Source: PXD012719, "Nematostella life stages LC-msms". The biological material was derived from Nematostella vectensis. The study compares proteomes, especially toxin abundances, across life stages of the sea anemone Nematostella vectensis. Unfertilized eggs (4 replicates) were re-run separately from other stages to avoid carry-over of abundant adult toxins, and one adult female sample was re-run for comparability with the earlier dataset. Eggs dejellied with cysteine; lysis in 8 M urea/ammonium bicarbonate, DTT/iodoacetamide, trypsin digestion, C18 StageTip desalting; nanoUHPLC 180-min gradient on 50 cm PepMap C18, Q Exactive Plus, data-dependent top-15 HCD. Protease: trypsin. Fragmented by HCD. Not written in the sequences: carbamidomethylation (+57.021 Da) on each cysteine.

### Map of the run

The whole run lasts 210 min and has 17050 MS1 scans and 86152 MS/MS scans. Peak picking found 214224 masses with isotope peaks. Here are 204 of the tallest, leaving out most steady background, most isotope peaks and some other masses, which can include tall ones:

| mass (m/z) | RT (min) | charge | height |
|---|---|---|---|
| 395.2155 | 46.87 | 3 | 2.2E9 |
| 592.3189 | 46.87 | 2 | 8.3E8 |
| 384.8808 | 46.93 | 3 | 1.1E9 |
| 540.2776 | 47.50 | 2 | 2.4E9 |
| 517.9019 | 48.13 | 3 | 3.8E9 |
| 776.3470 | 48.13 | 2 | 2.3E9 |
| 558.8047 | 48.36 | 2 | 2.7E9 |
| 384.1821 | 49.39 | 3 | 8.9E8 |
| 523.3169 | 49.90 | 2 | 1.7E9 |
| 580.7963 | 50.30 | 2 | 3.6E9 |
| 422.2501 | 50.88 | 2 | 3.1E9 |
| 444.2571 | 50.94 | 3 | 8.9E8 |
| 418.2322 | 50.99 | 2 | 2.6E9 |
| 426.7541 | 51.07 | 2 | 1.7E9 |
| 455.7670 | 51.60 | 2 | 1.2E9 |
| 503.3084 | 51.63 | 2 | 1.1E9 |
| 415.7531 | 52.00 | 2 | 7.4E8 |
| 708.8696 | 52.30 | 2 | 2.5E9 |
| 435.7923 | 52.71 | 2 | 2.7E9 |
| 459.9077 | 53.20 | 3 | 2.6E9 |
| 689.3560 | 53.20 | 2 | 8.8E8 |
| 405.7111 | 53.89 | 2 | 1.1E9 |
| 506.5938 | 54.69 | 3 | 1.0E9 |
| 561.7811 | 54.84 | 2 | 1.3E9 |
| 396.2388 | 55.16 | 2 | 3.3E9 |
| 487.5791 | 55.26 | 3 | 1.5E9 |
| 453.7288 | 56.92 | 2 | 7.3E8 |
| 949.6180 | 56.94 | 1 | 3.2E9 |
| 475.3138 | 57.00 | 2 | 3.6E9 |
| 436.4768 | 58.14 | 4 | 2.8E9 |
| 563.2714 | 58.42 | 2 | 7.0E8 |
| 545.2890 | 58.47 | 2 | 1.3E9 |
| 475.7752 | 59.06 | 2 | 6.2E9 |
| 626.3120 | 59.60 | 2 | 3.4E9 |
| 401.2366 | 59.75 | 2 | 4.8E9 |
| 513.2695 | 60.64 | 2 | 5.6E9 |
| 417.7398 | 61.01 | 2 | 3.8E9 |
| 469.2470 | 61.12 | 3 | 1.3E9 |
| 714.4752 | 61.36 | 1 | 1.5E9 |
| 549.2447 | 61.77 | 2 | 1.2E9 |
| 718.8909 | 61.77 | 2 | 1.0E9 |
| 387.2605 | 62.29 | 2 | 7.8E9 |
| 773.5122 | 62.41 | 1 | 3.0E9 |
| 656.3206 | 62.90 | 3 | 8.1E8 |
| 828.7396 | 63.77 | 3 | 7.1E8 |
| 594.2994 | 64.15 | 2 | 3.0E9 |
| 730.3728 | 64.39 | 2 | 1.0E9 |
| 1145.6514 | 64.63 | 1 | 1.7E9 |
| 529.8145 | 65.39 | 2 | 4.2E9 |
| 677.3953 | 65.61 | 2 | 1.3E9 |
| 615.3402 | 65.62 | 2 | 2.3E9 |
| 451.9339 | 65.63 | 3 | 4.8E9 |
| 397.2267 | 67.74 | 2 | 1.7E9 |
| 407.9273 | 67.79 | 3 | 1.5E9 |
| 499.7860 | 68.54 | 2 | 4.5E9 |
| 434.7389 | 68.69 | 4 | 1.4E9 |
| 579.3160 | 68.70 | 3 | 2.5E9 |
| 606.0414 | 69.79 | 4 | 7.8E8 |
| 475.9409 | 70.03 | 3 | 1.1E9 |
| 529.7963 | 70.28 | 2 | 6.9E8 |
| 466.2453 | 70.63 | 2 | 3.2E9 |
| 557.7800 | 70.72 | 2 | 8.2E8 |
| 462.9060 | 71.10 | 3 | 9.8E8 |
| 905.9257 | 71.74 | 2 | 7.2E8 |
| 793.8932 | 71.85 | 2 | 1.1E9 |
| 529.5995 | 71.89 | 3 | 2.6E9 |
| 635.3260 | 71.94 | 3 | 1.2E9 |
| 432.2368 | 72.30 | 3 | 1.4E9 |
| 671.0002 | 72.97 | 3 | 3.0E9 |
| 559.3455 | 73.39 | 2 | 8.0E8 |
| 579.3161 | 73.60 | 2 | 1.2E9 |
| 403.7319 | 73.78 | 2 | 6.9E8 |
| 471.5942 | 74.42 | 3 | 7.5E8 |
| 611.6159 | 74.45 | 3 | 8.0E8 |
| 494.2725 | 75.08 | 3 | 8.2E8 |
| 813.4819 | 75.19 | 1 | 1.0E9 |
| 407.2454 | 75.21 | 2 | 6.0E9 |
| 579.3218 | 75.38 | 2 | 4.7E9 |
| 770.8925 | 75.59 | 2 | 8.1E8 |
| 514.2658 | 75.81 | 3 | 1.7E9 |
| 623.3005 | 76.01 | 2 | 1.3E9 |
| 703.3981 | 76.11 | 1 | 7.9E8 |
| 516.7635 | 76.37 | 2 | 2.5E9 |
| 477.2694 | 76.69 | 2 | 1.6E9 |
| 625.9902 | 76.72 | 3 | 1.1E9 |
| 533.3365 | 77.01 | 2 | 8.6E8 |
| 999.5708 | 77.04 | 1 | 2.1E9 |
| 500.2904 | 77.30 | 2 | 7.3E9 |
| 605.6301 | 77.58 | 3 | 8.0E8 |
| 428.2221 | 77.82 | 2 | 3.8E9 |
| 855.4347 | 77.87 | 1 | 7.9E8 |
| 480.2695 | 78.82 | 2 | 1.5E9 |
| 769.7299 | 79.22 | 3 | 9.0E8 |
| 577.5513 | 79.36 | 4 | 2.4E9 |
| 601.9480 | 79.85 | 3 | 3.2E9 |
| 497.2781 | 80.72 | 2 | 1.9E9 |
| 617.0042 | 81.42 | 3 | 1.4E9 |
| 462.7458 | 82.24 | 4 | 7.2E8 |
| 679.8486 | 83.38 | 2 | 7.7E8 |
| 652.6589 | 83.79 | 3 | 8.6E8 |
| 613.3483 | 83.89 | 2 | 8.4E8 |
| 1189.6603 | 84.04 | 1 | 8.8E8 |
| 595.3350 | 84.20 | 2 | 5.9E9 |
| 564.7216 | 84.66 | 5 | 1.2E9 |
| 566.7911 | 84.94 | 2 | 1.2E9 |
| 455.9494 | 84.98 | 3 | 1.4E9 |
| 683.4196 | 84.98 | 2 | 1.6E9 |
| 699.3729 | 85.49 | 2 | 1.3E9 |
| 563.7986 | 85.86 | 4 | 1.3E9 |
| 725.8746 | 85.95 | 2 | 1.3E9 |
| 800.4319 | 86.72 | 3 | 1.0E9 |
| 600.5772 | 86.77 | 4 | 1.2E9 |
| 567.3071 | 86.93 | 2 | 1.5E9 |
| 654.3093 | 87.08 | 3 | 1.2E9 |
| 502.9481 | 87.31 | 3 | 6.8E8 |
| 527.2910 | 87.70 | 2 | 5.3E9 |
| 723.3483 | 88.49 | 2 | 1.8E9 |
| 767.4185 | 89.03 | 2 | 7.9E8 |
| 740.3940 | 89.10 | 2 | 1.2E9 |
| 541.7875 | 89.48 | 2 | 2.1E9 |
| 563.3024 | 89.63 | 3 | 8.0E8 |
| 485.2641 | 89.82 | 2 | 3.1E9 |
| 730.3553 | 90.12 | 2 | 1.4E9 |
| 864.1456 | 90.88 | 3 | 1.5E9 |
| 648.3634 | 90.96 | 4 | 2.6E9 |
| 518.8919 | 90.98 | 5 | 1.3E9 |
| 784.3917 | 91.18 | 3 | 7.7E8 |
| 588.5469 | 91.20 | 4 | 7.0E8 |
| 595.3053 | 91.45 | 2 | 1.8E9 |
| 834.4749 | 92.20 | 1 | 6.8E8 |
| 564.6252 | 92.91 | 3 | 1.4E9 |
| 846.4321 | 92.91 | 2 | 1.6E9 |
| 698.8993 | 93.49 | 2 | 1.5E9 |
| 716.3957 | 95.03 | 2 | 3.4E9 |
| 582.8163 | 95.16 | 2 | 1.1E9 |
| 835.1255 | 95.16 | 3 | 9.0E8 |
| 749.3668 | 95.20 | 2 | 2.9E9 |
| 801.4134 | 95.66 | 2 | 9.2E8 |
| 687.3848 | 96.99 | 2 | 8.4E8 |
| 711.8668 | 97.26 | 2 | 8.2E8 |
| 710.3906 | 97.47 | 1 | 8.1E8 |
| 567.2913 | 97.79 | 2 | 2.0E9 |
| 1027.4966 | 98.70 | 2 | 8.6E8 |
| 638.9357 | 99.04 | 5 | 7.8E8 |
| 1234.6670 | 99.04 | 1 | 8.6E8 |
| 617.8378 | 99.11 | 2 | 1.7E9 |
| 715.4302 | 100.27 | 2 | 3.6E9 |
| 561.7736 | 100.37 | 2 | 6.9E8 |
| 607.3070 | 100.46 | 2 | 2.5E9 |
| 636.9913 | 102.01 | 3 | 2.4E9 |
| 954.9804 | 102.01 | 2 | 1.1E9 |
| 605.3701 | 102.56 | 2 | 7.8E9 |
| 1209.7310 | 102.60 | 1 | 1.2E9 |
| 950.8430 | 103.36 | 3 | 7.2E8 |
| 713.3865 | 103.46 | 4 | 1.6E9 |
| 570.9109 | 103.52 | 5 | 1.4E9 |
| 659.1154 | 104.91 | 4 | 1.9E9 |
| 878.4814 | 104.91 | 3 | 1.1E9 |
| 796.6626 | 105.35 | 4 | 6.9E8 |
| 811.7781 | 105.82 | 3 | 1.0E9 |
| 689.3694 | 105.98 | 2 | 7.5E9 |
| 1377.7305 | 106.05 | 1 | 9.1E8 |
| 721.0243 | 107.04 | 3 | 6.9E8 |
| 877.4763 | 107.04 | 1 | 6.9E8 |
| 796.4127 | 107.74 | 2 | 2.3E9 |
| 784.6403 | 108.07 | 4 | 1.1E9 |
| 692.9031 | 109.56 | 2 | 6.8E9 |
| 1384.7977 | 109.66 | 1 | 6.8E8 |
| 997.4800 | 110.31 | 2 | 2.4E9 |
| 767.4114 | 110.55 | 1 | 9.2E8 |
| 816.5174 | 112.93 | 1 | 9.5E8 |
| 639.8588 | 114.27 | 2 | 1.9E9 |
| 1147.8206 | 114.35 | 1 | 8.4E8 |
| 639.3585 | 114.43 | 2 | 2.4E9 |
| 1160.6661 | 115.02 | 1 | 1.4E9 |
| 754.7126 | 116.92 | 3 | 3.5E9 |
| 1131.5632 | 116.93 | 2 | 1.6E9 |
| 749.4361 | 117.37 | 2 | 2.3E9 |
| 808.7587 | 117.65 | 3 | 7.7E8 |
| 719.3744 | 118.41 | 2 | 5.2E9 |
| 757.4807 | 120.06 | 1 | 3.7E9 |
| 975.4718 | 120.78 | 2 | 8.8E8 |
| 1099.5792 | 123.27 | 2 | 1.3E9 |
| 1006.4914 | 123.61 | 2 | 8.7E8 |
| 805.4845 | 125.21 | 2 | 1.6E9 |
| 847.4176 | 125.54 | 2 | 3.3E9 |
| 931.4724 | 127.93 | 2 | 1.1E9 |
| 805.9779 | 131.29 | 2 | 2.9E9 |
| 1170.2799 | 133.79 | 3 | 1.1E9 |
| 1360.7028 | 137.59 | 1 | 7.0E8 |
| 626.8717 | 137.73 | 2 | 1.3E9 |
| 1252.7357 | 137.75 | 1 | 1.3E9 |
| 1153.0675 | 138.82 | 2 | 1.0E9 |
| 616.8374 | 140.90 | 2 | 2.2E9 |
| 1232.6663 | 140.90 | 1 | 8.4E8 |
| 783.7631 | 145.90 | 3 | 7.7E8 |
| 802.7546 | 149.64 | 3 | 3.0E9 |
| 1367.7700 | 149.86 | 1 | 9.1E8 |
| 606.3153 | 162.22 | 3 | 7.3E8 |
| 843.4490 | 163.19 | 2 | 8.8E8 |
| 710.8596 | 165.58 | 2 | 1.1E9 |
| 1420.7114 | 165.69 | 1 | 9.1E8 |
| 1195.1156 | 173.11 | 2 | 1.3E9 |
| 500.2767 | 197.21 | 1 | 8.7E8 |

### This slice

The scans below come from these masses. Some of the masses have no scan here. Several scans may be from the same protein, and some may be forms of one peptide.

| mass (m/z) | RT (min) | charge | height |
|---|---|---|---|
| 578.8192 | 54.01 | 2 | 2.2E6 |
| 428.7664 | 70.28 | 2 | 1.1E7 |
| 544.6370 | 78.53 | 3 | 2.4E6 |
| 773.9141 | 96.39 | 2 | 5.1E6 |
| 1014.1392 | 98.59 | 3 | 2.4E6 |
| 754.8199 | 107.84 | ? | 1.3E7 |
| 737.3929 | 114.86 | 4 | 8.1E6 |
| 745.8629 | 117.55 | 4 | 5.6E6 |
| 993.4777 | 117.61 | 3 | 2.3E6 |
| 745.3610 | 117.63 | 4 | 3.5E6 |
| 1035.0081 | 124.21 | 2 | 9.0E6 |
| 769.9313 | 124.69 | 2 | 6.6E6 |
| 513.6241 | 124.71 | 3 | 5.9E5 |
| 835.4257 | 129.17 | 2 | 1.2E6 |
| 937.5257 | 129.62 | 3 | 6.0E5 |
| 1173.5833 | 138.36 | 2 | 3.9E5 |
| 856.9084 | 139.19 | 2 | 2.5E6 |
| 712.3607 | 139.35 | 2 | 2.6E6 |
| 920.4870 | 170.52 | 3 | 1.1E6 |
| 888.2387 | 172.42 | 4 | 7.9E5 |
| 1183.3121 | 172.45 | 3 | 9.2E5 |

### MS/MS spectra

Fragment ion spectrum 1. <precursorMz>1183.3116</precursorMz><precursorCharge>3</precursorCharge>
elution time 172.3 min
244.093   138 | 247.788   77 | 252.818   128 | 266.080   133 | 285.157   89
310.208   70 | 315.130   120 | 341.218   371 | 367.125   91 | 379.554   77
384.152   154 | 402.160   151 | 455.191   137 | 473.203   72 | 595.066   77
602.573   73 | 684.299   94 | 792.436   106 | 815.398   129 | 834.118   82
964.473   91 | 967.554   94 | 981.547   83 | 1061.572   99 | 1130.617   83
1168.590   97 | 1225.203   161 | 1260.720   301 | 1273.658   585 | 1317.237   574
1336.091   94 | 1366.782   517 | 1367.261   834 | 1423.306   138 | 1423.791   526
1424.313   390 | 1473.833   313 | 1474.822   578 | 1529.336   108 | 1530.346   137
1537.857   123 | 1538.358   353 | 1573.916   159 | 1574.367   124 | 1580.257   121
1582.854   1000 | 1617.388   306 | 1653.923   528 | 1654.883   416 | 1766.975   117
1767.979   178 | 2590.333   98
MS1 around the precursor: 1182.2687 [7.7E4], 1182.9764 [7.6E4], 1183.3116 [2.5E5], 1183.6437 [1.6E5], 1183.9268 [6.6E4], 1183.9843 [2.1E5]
Peak assignments: 1061.57 [y9] | 1273.66 [y11 +PD] | 1582.85 [y14 +PVI] | 1653.92 [y15 +A] | 1766.98 [y16 +L] | 1317.24 [y24²⁺] | 1366.78 [y25²⁺ +V] | 1423.31 [y26²⁺ +L] | 1473.83 [y27²⁺ +T] | 1537.86 [y28²⁺ +Q] | 244.09 [b3 +GAD] | 315.13 [b4 +A] | 402.16 [b5 +S] | 473.20 [b6 +A] | 815.40 [b9 +QTL] | 1529.34 [y28-NH3²⁺] | 384.15 [b5-H2O] | 455.19 [b6-H2O] | 684.30 [b8-H2O] | 285.16 [VNA internal] | 341.22 [LQV internal] | 1538.36 [y28²⁺+i] | 1767.98 [y16+i]
Sequence: GADASAQTLVNALQVLEVLAPVIPDKLQEMAVSR as its M+1 isotope, probability 90%

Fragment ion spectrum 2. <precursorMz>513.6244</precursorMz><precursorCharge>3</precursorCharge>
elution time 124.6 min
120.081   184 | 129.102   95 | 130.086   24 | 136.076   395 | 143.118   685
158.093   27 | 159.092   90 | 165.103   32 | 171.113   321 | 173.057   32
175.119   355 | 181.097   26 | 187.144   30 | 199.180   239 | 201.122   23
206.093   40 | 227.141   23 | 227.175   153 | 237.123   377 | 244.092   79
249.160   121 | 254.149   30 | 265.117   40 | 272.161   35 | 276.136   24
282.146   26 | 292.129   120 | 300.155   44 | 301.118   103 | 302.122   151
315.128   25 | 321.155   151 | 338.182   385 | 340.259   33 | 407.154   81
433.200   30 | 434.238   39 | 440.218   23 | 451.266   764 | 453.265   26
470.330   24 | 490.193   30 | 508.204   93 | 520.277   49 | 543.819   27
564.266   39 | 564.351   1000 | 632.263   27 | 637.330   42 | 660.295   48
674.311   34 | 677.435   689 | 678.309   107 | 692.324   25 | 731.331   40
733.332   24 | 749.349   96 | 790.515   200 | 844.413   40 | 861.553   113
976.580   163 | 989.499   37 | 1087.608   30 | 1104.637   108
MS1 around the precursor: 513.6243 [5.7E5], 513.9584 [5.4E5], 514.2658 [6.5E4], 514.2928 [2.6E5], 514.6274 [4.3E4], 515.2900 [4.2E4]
Peak assignments: 175.12 [y1 +R] | 338.18 [y2 +Y] | 451.27 [y3 +L] | 564.35 [y4 +L] | 677.44 [y5 +L] | 790.52 [y6 +L] | 861.55 [y7 +A] | 976.58 [y8 +D] | 1104.64 [y9 +Q] | 171.11 [b2 +AV] | 272.16 [b3 +T] | 678.31 [b6 +YQD] | 749.35 [b7 +A] | 158.09 [y1-NH3] | 321.16 [y2-NH3] | 434.24 [y3-NH3] | 1087.61 [y9-NH3] | 543.82 [y9-H2O²⁺] | 254.15 [b3-H2O] | 660.30 [b6-H2O] | 731.33 [b7-H2O] | 844.41 [b8-H2O] | 143.12 [a2] | 199.18 [LL-CO internal] | 201.12 [VT internal] | 227.18 [LL internal] | 237.12 [TY-CO internal] | 244.09 [QD internal] | 265.12 [TY internal] | 292.13 [YQ internal] | 300.16 [DAL internal] | 315.13 [QDA internal] | 340.26 [LLL internal] | 407.15 [YQD internal] | 508.20 [TYQD internal] | 136.08 [immonium Y]
Sequence: AVTYQDALLLLYR, probability 99%

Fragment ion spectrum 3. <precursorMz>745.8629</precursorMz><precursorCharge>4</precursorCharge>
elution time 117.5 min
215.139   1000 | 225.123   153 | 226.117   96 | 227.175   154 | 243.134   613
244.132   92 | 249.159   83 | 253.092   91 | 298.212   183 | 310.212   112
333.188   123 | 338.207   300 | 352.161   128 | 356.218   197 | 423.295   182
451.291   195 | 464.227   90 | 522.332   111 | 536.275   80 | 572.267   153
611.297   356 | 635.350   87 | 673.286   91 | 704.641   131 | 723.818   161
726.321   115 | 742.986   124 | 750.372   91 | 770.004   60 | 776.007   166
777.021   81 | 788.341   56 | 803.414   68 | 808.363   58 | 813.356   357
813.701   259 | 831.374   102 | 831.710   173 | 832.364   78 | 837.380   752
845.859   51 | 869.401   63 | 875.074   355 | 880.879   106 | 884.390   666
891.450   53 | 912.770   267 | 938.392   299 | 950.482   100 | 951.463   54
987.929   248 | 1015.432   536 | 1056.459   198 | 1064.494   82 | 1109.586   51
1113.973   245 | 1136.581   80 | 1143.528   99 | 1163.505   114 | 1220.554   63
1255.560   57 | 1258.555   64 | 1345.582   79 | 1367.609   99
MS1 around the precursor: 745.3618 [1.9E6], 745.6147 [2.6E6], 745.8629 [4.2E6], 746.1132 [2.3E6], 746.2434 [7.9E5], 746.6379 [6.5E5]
Peak assignments: 333.19 [y3 +ASR] | 464.23 [y4 +M] | 611.30 [y5 +F] | 726.32 [y6 +D] | 813.36 [y7 +S] | 884.39 [y8 +A] | 1015.43 [y9 +M] | 1143.53 [y10 +K] | 572.27 [y10²⁺] | 1258.56 [y11 +D] | 1345.58 [y12 +S] | 723.82 [y13²⁺ +T] | 788.34 [y14²⁺ +E] | 880.88 [y16²⁺ +AN] | 938.39 [y17²⁺ +D] | 987.93 [y18²⁺ +V] | 1056.46 [y19²⁺ +H] | 704.64 [y19³⁺] | 1113.97 [y20²⁺ +D] | 742.99 [y20³⁺] | 1163.51 [y21²⁺ +V] | 776.01 [y21³⁺] | 813.70 [y22³⁺ +L] | 1255.56 [y23²⁺ +A] | 837.38 [y23³⁺] | 875.07 [y24³⁺ +I] | 912.77 [y25³⁺ +L] | 243.13 [b2 +EL] | 356.22 [b3 +L] | 225.12 [b2-H2O] | 338.21 [b3-H2O] | 451.29 [b4-H2O] | 522.33 [b5-H2O] | 215.14 [a2] | 227.18 [LL internal] | 253.09 [DH internal] | 298.21 [LIA internal] | 352.16 [VDH internal]
Sequence: ELLIALVDHVDANETSDKMASDFMASR as its M+2 isotope, probability 99%

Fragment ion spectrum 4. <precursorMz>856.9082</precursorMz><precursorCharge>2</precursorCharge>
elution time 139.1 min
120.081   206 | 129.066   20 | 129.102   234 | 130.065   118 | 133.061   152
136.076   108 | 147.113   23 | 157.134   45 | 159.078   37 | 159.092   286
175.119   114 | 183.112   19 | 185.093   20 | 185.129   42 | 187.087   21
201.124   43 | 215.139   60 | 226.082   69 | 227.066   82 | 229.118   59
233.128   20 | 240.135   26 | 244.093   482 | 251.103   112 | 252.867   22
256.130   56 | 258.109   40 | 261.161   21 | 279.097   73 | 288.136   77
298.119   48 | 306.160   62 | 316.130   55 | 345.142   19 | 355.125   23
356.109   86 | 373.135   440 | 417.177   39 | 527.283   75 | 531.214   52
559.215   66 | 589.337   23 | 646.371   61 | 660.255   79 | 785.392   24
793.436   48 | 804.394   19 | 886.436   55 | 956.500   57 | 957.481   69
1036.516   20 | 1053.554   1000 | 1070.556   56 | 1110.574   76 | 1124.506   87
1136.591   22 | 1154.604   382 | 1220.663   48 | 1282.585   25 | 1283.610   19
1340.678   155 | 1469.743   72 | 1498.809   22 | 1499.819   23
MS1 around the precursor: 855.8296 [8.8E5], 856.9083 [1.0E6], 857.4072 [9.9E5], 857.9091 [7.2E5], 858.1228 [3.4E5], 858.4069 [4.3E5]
Peak assignments: 175.12 [y1 +R] | 306.16 [y2 +M] | 646.37 [y5 +NLL] | 793.44 [y6 +F] | 956.50 [y7 +Y] | 1053.55 [y8 +P] | 527.28 [y8²⁺] | 1154.60 [y9 +T] | 1340.68 [y10 +W] | 244.09 [b2 +DQ] | 373.14 [b3 +E] | 559.22 [b4 +W] | 660.26 [b5 +T] | 1036.52 [y8-NH3] | 1136.59 [y9-H2O] | 226.08 [b2-H2O] | 227.07 [b2-NH3] | 355.13 [b3-H2O] | 356.11 [b3-NH3] | 345.14 [a3] | 258.11 [QE internal] | 288.14 [WT internal] | 298.12 [EW-H2O internal] | 316.13 [EW internal] | 417.18 [EWT internal] | 120.08 [immonium F] | 136.08 [immonium Y] | 159.09 [immonium W]
Sequence: DQEWTPYFNLLMR, probability 99%

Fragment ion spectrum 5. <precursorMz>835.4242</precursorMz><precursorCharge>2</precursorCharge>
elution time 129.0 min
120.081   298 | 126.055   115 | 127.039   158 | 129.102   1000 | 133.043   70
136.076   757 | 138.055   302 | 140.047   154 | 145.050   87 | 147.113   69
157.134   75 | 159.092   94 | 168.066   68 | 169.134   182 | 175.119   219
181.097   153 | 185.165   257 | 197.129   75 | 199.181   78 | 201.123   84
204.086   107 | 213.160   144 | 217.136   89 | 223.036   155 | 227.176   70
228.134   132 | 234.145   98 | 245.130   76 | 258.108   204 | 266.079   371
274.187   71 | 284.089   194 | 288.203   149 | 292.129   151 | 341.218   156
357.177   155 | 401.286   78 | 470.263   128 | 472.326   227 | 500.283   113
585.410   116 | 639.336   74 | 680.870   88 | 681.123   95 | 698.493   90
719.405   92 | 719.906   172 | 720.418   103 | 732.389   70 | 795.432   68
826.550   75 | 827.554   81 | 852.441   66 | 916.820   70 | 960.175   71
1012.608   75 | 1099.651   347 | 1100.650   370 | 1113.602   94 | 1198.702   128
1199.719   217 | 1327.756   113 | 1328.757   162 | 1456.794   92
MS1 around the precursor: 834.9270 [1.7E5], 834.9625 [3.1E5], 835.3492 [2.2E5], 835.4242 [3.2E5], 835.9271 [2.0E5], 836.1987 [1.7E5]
Peak assignments: none made
Sequence: no confident match

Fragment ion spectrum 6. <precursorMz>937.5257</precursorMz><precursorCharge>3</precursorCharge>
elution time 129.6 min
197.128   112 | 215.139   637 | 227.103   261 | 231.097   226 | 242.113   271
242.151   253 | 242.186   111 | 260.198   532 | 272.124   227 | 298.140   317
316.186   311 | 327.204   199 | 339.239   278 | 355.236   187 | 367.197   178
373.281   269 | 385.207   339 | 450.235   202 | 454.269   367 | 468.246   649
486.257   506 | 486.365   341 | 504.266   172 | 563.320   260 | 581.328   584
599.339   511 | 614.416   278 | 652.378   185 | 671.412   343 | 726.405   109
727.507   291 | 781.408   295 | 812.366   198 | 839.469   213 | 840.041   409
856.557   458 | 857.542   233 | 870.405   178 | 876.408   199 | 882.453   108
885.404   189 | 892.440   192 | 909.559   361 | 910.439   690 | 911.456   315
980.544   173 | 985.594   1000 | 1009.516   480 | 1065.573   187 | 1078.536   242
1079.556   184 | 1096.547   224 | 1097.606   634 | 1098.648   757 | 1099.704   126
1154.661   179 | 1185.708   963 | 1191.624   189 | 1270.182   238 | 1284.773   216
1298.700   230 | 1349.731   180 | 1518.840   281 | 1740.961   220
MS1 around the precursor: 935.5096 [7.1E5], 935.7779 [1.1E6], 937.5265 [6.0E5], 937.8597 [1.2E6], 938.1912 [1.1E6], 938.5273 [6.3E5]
Peak assignments: 260.20 [y2 +IK] | 373.28 [y3 +L] | 486.37 [y4 +L] | 727.51 [y6 +LQ] | 856.56 [y7 +E] | 985.59 [y8 +E] | 1185.71 [y10 +SI] | 1284.77 [y11 +V] | 1740.96 [y15] | 1097.61 [y19²⁺] | 215.14 [b2 +TI] | 316.19 [b3 +T] | 504.27 [b5 +ST] | 242.19 [y2-H2O] | 197.13 [b2-H2O] | 385.21 [b4-H2O] | 486.26 [b5-H2O] | 599.34 [b6-H2O] | 339.24 [PIK internal] | 355.24 [LQL internal] | 454.27 [PIKD internal]
Sequence: TITSTIPIKDPETEVSIEELQLLIK, probability 99%

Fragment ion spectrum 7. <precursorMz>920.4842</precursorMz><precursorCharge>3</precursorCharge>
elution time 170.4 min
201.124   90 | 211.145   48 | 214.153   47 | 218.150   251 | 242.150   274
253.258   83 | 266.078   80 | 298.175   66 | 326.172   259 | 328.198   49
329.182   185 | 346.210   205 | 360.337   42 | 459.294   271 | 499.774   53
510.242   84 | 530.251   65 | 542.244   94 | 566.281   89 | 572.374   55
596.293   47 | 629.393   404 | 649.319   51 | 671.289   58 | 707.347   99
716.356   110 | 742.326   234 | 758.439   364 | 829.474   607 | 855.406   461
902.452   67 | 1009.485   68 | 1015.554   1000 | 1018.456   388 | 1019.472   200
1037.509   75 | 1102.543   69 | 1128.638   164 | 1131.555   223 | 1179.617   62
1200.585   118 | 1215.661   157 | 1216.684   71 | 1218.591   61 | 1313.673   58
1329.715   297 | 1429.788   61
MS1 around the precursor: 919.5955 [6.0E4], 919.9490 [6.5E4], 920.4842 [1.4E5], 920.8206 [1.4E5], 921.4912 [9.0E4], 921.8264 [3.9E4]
Peak assignments: 218.15 [y2 +AK] | 346.21 [y3 +Q] | 459.29 [y4 +L] | 572.37 [y5 +L] | 629.39 [y6 +G] | 758.44 [y7 +E] | 829.47 [y8 +A] | 1015.55 [y9 +W] | 1128.64 [y10 +L] | 1215.66 [y11 +S] | 1329.72 [y12 +N] | 201.12 [b2 +SL] | 298.18 [b3 +P] | 1218.59 [b11] | 328.20 [y3-H2O] | 329.18 [y3-NH3] | 499.77 [y9-NH3²⁺] | 1037.51 [b10-H2O] | 1200.59 [b11-H2O] | 1313.67 [b12-H2O] | 211.15 [LP internal] | 214.15 [LQ-CO internal] | 242.15 [LQ internal] | 326.17 [PLD internal] | 542.24 [PLDSE internal] | 671.29 [PLDSEE internal]
Sequence: SLPLDSEEALYLVNSLWAEGLLQAK, probability 99%

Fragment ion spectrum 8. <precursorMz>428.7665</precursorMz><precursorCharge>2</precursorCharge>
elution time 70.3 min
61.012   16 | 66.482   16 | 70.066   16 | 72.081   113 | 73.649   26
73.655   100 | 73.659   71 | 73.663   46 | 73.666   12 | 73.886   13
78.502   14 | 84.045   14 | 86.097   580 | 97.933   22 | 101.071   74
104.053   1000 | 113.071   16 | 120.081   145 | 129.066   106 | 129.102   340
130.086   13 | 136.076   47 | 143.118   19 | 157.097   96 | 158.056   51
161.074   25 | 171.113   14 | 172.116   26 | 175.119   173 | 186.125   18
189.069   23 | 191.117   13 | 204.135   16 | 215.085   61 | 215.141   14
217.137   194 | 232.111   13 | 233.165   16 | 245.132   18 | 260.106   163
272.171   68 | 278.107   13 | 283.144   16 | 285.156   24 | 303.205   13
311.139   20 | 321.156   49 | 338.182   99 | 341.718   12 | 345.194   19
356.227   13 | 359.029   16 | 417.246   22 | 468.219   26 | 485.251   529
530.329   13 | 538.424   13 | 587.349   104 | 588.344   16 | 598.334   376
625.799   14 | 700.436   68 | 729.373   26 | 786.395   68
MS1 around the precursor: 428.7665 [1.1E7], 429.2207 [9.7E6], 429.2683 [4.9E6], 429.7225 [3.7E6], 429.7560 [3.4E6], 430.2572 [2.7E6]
Peak assignments: 204.14 [y2 +GK] | 303.21 [y3 +V] | 417.25 [y4 +N] | 530.33 [y5 +I] | 587.35 [y6 +G] | 700.44 [y7 +L] | 157.10 [b2 +GV] | 130.09 [y1-NH3] | 186.13 [y2-H2O] | 129.10 [a2] | 285.16 [GIN internal] | 72.08 [immonium V] | 86.10 [immonium L/I]
Sequence: GVLGINVGK, probability 99%
Looks chimeric with: AGMIFYR, 2+, precursor 429.22. Ions: 129.07 [b2] | 175.12 [y1] | 260.11 [b3] | 338.18 [y2] | 485.25 [y3] | 598.33 [y4] | 729.37 [y5] | 786.40 [y6]

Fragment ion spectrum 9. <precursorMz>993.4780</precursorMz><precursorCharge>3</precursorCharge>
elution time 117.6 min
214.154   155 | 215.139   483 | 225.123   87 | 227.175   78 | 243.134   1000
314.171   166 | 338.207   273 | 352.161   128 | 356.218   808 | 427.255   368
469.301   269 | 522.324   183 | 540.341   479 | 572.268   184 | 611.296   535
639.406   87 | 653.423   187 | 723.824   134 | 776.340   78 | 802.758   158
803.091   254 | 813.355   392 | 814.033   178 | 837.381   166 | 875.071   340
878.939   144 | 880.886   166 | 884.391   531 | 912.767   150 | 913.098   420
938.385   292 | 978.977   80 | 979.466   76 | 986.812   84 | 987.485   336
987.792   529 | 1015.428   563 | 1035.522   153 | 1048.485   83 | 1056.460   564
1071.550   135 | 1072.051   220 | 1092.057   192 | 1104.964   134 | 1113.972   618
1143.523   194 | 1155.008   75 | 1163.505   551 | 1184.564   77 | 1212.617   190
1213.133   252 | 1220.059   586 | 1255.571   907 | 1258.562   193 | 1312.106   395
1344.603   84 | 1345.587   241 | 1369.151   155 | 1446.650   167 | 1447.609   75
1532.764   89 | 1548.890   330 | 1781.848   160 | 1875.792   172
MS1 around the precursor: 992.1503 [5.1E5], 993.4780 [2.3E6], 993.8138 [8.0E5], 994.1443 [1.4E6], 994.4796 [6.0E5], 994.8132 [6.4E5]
Peak assignments: 611.30 [y5] | 813.36 [y7 +SD] | 884.39 [y8 +A] | 1015.43 [y9 +M] | 1143.52 [y10 +K] | 572.27 [y10²⁺] | 1258.56 [y11 +D] | 1345.59 [y12 +S] | 1446.65 [y13 +T] | 723.82 [y13²⁺] | 880.89 [y16²⁺ +ANE] | 1875.79 [y17 +D] | 938.39 [y17²⁺] | 1056.46 [y19²⁺ +HV] | 1113.97 [y20²⁺ +D] | 1163.51 [y21²⁺ +V] | 1220.06 [y22²⁺ +L] | 1255.57 [y23²⁺ +A] | 1312.11 [y24²⁺ +I] | 875.07 [y24³⁺] | 912.77 [y25³⁺ +L] | 243.13 [b2 +EL] | 356.22 [b3 +L] | 469.30 [b4 +I] | 540.34 [b5 +A] | 653.42 [b6 +L] | 1184.56 [b22²⁺] | 1104.96 [y20-H2O²⁺] | 1155.01 [y21-NH3²⁺] | 225.12 [b2-H2O] | 338.21 [b3-H2O] | 522.32 [b5-H2O] | 215.14 [a2] | 987.49 [parent-H2O³⁺] | 987.79 [parent-NH3³⁺] | 227.18 [LL internal] | 352.16 [VDH internal] | 913.10 [y25³⁺+i]
Sequence: ELLIALVDHVDANETSDKMASDFMASR, probability 99%

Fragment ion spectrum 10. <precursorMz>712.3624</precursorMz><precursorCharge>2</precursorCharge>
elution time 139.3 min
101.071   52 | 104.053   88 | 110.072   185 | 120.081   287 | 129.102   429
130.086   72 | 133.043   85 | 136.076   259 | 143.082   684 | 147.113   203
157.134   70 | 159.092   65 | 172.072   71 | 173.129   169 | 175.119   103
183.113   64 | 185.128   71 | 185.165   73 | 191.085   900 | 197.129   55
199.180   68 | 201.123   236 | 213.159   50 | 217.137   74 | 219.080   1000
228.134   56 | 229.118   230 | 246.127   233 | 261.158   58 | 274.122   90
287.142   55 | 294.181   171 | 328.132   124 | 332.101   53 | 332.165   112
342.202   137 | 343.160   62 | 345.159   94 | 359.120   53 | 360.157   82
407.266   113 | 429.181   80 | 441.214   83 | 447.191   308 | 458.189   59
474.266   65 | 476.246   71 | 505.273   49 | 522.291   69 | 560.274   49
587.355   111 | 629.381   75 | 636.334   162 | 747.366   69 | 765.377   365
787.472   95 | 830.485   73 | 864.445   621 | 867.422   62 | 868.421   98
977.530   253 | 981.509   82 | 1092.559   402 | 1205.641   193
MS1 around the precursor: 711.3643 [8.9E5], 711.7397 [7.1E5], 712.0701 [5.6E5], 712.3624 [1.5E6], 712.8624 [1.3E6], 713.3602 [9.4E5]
Peak assignments: 147.11 [y1 +K] | 294.18 [y2 +F] | 407.27 [y3 +L] | 522.29 [y4 +D] | 636.33 [y5 +N] | 765.38 [y6 +E] | 864.45 [y7 +V] | 977.53 [y8 +I] | 1092.56 [y9 +D] | 1205.64 [y10 +L] | 219.08 [b2 +SM] | 332.17 [b3 +L] | 447.19 [b4 +D] | 560.27 [b5 +I] | 129.10 [y1-H2O] | 130.09 [y1-NH3] | 747.37 [y6-H2O] | 429.18 [b4-H2O] | 191.09 [a2] | 185.17 [IV-CO internal] | 201.12 [LD-CO internal] | 213.16 [IV internal] | 229.12 [LD internal] | 261.16 [LF internal] | 342.20 [LDI internal] | 343.16 [VEN internal] | 359.12 [END internal] | 360.16 [MLD internal] | 458.19 [VEND internal] | 104.05 [immonium M] | 120.08 [immonium F]
Sequence: SMLDIVENDLFK, probability 99%

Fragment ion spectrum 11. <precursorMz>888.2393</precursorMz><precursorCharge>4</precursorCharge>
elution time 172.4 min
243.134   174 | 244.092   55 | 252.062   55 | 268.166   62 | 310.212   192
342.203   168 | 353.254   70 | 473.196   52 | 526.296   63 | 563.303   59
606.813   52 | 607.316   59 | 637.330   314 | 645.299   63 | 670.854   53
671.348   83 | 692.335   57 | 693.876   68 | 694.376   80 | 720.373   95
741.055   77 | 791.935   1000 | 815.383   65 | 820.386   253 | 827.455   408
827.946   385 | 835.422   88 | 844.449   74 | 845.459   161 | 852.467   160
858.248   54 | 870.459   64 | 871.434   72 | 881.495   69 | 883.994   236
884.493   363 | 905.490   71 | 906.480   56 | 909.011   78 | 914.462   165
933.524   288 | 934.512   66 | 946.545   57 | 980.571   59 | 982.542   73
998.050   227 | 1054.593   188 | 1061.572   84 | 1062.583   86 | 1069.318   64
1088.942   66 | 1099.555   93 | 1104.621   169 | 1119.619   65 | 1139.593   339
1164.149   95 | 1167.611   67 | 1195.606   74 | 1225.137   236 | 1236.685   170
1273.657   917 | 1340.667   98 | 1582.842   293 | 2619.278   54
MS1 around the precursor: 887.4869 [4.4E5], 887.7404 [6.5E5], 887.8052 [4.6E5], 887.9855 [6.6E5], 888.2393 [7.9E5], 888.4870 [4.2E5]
Peak assignments: 563.30 [y5] | 692.34 [y6 +E] | 820.39 [y7 +Q] | 1061.57 [y9 +KL] | 1273.66 [y11 +PD] | 637.33 [y11²⁺] | 693.88 [y12²⁺ +I] | 1582.84 [y14 +PV] | 791.94 [y14²⁺] | 827.46 [y15²⁺ +A] | 883.99 [y16²⁺ +L] | 933.52 [y17²⁺ +V] | 998.05 [y18²⁺ +E] | 1054.59 [y19²⁺ +L] | 244.09 [b3 +GAD] | 473.20 [b6 +ASA] | 815.38 [b9 +QTL] | 914.46 [b10 +V] | 1099.56 [b12 +NA] | 1340.67 [b14 +LQ] | 1195.61 [b13-NH3] | 243.13 [LE internal] | 268.17 [APV internal] | 310.21 [PVI internal] | 342.20 [VLE internal] | 694.38 [y12²⁺+i] | 884.49 [y16²⁺+i] | 1062.58 [y9+i]
Sequence: GADASAQTLVNALQVLEVLAPVIPDKLQEMAVSR as its M+3 isotope, probability 99%

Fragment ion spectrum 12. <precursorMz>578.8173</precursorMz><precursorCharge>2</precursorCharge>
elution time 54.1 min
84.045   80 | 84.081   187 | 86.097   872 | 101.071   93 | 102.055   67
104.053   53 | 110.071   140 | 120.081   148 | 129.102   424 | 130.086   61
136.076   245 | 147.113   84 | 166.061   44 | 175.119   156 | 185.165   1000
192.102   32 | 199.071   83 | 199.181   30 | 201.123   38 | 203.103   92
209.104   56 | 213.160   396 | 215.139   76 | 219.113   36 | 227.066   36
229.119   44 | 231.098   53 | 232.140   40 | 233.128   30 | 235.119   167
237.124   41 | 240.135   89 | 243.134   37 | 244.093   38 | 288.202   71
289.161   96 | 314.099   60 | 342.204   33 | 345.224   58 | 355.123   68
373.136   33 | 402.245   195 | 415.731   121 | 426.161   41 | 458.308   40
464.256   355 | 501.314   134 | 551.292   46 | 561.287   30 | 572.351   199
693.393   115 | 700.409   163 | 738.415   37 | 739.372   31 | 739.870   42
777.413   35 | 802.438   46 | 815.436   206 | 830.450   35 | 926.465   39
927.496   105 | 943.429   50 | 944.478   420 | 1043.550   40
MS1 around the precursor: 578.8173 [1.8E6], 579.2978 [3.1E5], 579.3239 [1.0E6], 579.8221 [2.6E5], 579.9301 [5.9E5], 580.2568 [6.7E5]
Peak assignments: 175.12 [y1 +R] | 289.16 [y2 +N] | 402.25 [y3 +I] | 501.31 [y4 +V] | 572.35 [y5 +A] | 700.41 [y6 +Q] | 815.44 [y7 +D] | 944.48 [y8 +E] | 1043.55 [y9 +V] | 213.16 [b2 +LV] | 342.20 [b3 +E] | 926.47 [y8-H2O] | 185.17 [a2] | 201.12 [VE-CO internal] | 229.12 [VE internal] | 244.09 [DQ internal] | 355.12 [EDQ-H2O internal] | 373.14 [EDQ internal] | 84.05 [immonium E-H2O] | 86.10 [immonium L/I] | 101.07 [immonium Q] | 102.06 [immonium E]
Sequence: LVEDQAVINR, probability 99%

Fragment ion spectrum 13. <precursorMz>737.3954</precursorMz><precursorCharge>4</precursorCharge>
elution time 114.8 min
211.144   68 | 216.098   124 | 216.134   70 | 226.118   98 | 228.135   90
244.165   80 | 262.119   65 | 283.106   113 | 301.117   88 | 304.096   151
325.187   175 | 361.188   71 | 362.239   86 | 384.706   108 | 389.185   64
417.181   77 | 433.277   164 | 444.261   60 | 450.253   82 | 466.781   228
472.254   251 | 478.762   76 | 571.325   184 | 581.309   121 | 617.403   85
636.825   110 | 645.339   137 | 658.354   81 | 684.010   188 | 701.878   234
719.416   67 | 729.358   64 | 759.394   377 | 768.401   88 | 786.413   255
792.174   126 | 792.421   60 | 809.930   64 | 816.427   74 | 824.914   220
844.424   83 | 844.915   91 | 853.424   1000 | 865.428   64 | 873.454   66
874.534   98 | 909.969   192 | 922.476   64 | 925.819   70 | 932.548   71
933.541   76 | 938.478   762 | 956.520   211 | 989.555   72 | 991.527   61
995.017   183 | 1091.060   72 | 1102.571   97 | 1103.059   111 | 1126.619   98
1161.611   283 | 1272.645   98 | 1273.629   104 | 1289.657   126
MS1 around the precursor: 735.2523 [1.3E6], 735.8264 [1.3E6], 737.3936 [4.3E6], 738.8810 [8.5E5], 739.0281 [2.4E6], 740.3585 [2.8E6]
Peak assignments: 362.24 [y3 +SKK] | 433.28 [y4 +A] | 617.40 [y6 +AI] | 874.53 [y8 +EK] | 989.56 [y9 +D] | 1161.61 [y11 +GD] | 581.31 [y11²⁺] | 1289.66 [y12 +Q] | 645.34 [y12²⁺] | 701.88 [y13²⁺ +I] | 759.39 [y14²⁺ +D] | 824.91 [y15²⁺ +M] | 853.42 [y16²⁺ +G] | 909.97 [y17²⁺ +L] | 938.48 [y18²⁺ +G] | 995.02 [y19²⁺ +L] | 1102.57 [y21²⁺ +SQ] | 768.40 [y22³⁺ +V] | 956.52 [b9] | 1126.62 [b11 +LG] | 1272.65 [y12-NH3] | 636.83 [y12-NH3²⁺] | 844.42 [y16-H2O²⁺] | 844.92 [y16-NH3²⁺] | 211.14 [LP internal] | 216.10 [SQ internal] | 216.13 [SK internal] | 228.14 [IN internal] | 262.12 [NF internal] | 304.10 [GMD internal] | 325.19 [PIN internal] | 361.19 [NFV internal] | 417.18 [LGMD internal] | 472.25 [PINF internal] | 571.33 [PINFV internal] | 658.35 [PINFVS internal]
Sequence: GLPINFVSQLGLGMDIQGDDEKAIASKK as its M+2 isotope, probability 99%

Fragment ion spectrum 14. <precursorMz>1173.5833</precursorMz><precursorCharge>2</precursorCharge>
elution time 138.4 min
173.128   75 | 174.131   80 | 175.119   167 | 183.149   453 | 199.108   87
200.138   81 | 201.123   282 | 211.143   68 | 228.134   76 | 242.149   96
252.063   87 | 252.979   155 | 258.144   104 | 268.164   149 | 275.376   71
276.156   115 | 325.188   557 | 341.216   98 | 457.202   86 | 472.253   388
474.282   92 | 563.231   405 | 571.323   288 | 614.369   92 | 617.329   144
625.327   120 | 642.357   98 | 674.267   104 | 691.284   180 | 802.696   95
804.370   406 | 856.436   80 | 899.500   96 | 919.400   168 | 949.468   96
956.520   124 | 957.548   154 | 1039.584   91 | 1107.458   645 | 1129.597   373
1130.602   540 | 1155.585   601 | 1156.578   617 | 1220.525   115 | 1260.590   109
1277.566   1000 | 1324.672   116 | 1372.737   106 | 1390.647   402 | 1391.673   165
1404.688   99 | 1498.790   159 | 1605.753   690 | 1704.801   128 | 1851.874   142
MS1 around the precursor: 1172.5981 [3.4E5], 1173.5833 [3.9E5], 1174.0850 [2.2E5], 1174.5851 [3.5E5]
Peak assignments: 276.16 [y2 +EK] | 563.23 [y5 +GDD] | 691.28 [y6 +Q] | 804.37 [y7 +I] | 919.40 [y8 +D] | 1107.46 [y10 +GM] | 1220.53 [y11 +L] | 1277.57 [y12 +G] | 1390.65 [y13 +L] | 1605.75 [y15 +SQ] | 1704.80 [y16 +V] | 1851.87 [y17 +F] | 268.16 [b3 +GLP] | 642.36 [b6 +INF] | 956.52 [b9 +VSQ] | 258.14 [y2-H2O] | 674.27 [y6-NH3] | 625.33 [b6-NH3] | 183.15 [LP-CO internal] | 200.14 [IN-CO internal] | 211.14 [LP internal] | 228.13 [IN internal] | 242.15 [QL internal] | 325.19 [PIN internal] | 341.22 [LGLG internal] | 472.25 [PINF internal] | 571.32 [PINFV internal]
Sequence: GLPINFVSQLGLGMDIQGDDEK, probability 99%

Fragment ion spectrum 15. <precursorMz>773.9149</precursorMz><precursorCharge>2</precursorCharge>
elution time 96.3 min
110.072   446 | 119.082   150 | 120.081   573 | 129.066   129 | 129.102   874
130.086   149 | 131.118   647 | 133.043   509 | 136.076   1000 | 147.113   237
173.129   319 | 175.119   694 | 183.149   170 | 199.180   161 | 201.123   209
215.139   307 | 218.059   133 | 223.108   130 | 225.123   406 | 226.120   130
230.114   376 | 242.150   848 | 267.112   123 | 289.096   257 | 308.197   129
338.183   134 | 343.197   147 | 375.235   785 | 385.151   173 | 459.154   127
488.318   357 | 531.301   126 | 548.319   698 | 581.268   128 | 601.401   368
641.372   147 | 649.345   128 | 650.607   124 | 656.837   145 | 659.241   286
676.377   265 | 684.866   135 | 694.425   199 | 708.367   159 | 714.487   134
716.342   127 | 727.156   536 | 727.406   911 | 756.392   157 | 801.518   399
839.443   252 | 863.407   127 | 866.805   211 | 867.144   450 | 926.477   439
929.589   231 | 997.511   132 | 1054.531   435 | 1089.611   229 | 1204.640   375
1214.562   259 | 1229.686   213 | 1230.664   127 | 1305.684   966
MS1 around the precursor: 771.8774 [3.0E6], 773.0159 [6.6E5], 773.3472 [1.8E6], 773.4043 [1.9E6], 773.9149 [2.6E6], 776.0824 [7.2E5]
Peak assignments: 175.12 [y1 +R] | 375.24 [y3 +SL] | 488.32 [y4 +I] | 601.40 [y5 +L] | 714.49 [y6 +L] | 801.52 [y7 +S] | 1089.61 [y9 +CQ] | 1204.64 [y10 +D] | 1305.68 [y11 +T] | 242.15 [b2 +LQ] | 343.20 [b3 +T] | 708.37 [y12-H2O²⁺] | 225.12 [b2-NH3] | 133.04 [immonium C(cam)]
Sequence: LQTDCQSLLISLR, probability 99%

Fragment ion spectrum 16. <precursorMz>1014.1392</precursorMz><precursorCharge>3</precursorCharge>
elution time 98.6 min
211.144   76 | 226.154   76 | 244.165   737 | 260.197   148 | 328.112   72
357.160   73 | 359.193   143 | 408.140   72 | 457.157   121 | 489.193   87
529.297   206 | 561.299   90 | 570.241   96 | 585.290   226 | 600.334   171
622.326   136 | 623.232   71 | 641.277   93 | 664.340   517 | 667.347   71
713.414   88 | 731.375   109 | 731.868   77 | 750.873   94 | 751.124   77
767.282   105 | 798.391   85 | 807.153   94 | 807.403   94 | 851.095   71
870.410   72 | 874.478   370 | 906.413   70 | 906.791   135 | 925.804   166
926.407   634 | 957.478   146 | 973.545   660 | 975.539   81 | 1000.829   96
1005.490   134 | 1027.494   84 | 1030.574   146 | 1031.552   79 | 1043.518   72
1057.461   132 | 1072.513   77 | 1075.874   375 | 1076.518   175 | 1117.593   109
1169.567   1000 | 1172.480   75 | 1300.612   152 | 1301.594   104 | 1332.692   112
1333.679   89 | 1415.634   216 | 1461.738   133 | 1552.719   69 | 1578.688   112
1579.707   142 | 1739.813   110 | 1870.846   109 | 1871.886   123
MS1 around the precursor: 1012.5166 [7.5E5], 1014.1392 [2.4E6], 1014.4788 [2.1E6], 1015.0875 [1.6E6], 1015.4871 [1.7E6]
Peak assignments: 244.17 [y2 +PK] | 359.19 [y3 +D] | 529.30 [y5 +GL] | 600.33 [y6 +A] | 713.41 [y7 +L] | 957.48 [y9 +DE] | 1072.51 [y10 +D] | 1169.57 [y11 +P] | 585.29 [y11²⁺] | 1300.61 [y12 +M] | 1415.63 [y13 +D] | 1578.69 [y14 +Y] | 664.34 [b6] | 874.48 [b8 +PL] | 973.55 [b9 +V] | 1030.57 [b10 +G] | 1117.59 [b11 +S] | 1332.69 [b14 +SGA] | 1461.74 [b15 +E] | 731.38 [b15²⁺] | 1739.81 [b17 +YD] | 870.41 [b17²⁺] | 1870.85 [b18 +M] | 226.15 [y2-H2O] | 622.33 [b13-H2O²⁺] | 211.14 [PL internal] | 328.11 [PDD internal] | 408.14 [EYD internal] | 457.16 [PDDE internal] | 570.24 [PDDEL internal] | 641.28 [PDDELA internal]
Sequence: VLQHGEPLVGSSGAEYDMPDDELAGLDPK as its M+1 isotope, probability 90%

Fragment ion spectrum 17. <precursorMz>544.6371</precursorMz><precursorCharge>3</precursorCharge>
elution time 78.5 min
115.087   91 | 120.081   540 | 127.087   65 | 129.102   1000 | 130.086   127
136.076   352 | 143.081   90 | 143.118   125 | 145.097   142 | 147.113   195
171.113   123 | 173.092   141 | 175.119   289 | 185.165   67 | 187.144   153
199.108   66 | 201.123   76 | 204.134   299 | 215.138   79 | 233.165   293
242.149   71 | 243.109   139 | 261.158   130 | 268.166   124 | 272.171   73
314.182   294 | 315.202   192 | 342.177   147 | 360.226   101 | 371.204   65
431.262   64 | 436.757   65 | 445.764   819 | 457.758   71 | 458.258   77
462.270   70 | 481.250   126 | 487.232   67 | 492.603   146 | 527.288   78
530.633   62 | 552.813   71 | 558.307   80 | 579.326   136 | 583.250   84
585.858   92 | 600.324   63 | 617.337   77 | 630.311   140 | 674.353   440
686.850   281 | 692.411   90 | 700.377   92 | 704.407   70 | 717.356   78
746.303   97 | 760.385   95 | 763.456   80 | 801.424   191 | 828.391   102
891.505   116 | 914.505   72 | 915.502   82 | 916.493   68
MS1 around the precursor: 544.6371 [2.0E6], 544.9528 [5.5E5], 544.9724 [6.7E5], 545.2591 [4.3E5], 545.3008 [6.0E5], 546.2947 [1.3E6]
Peak assignments: 175.12 [y1 +R] | 579.33 [y4 +QYL] | 692.41 [y5 +L] | 763.46 [y6 +A] | 891.51 [y7 +Q] | 481.25 [b5] | 371.20 [b7²⁺ +IF] | 527.29 [b10²⁺ +QAL] | 120.08 [immonium F] | 136.08 [immonium Y]
Sequence: KGSAHIFQALQYLR, probability 90%

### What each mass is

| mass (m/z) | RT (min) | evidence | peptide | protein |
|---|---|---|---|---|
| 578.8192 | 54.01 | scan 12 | LVEDQAVINR | Dihydroorotate dehydrogenase (quinone), mitochondrial (A7SLG1) |
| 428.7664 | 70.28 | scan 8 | GVLGINVGK | Dihydroorotate dehydrogenase (quinone), mitochondrial (A7SLG1) |
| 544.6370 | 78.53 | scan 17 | KGSAHIFQALQYLR | TATA-binding protein-associated factor 172 (A7SE43) |
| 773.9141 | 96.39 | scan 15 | LQTDCQSLLISLR | TATA-binding protein-associated factor 172 (A7SE43) |
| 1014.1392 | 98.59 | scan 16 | VLQHGEPLVGSSGAEYDMPDDELAGLDPK as its M+1 isotope | TATA-binding protein-associated factor 172 (A7SE43) |
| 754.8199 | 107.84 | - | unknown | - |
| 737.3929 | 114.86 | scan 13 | GLPINFVSQLGLGMDIQGDDEKAIASKK as its M+2 isotope | Bifunctional lysine-specific demethylase and histidyl-hydroxylase (A7SRW4) |
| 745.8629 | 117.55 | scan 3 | ELLIALVDHVDANETSDKMASDFMASR as its M+2 isotope | Bifunctional lysine-specific demethylase and histidyl-hydroxylase (A7SRW4) |
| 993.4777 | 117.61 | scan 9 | ELLIALVDHVDANETSDKMASDFMASR | Bifunctional lysine-specific demethylase and histidyl-hydroxylase (A7SRW4) |
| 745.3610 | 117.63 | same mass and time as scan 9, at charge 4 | ELLIALVDHVDANETSDKMASDFMASR | Bifunctional lysine-specific demethylase and histidyl-hydroxylase (A7SRW4) |
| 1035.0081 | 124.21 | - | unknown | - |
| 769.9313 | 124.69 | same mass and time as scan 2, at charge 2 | AVTYQDALLLLYR | Bifunctional lysine-specific demethylase and histidyl-hydroxylase (A7SRW4) |
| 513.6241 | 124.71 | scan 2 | AVTYQDALLLLYR | Bifunctional lysine-specific demethylase and histidyl-hydroxylase (A7SRW4) |
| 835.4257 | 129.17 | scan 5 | unknown | - |
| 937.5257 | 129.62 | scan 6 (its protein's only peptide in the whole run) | TITSTIPIKDPETEVSIEELQLLIK | Rhodanese domain-containing protein (A7SQG5) (rests on one peptide) |
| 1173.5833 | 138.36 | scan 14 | GLPINFVSQLGLGMDIQGDDEK | Bifunctional lysine-specific demethylase and histidyl-hydroxylase (A7SRW4) |
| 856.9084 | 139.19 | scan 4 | DQEWTPYFNLLMR | Rubisco LSMT substrate-binding domain-containing protein (A7SND2) |
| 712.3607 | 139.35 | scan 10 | SMLDIVENDLFK | TATA-binding protein-associated factor 172 (A7SE43) |
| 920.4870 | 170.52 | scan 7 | SLPLDSEEALYLVNSLWAEGLLQAK | Bifunctional lysine-specific demethylase and histidyl-hydroxylase (A7SRW4) |
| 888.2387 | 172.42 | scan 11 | GADASAQTLVNALQVLEVLAPVIPDKLQEMAVSR as its M+3 isotope | TATA-binding protein-associated factor 172 (A7SE43) |
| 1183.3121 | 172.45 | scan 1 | GADASAQTLVNALQVLEVLAPVIPDKLQEMAVSR as its M+1 isotope | TATA-binding protein-associated factor 172 (A7SE43) |

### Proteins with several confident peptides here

- Scans 1, 10, 11, 15, 16 and 17: 5 peptides of TATA-binding protein-associated factor 172 (NEMVEDRAFT_v1g169525, A7SE43). These scans cover residues 122-150, 789-801, 1090-1123, 1581-1594 and 1675-1686 of its 1872 residues.
- Scans 2, 3, 7, 9, 13 and 14: 5 peptides of Bifunctional lysine-specific demethylase and histidyl-hydroxylase (NEMVEDRAFT_v1g216486, A7SRW4). These scans cover residues 27-54, 65-91, 322-334 and 344-368 of its 368 residues.
- Scans 8 and 12: 2 peptides of Dihydroorotate dehydrogenase (quinone), mitochondrial (NEMVEDRAFT_v1g171857, A7SLG1). These scans cover residues 138-147 and 174-182 of its 397 residues.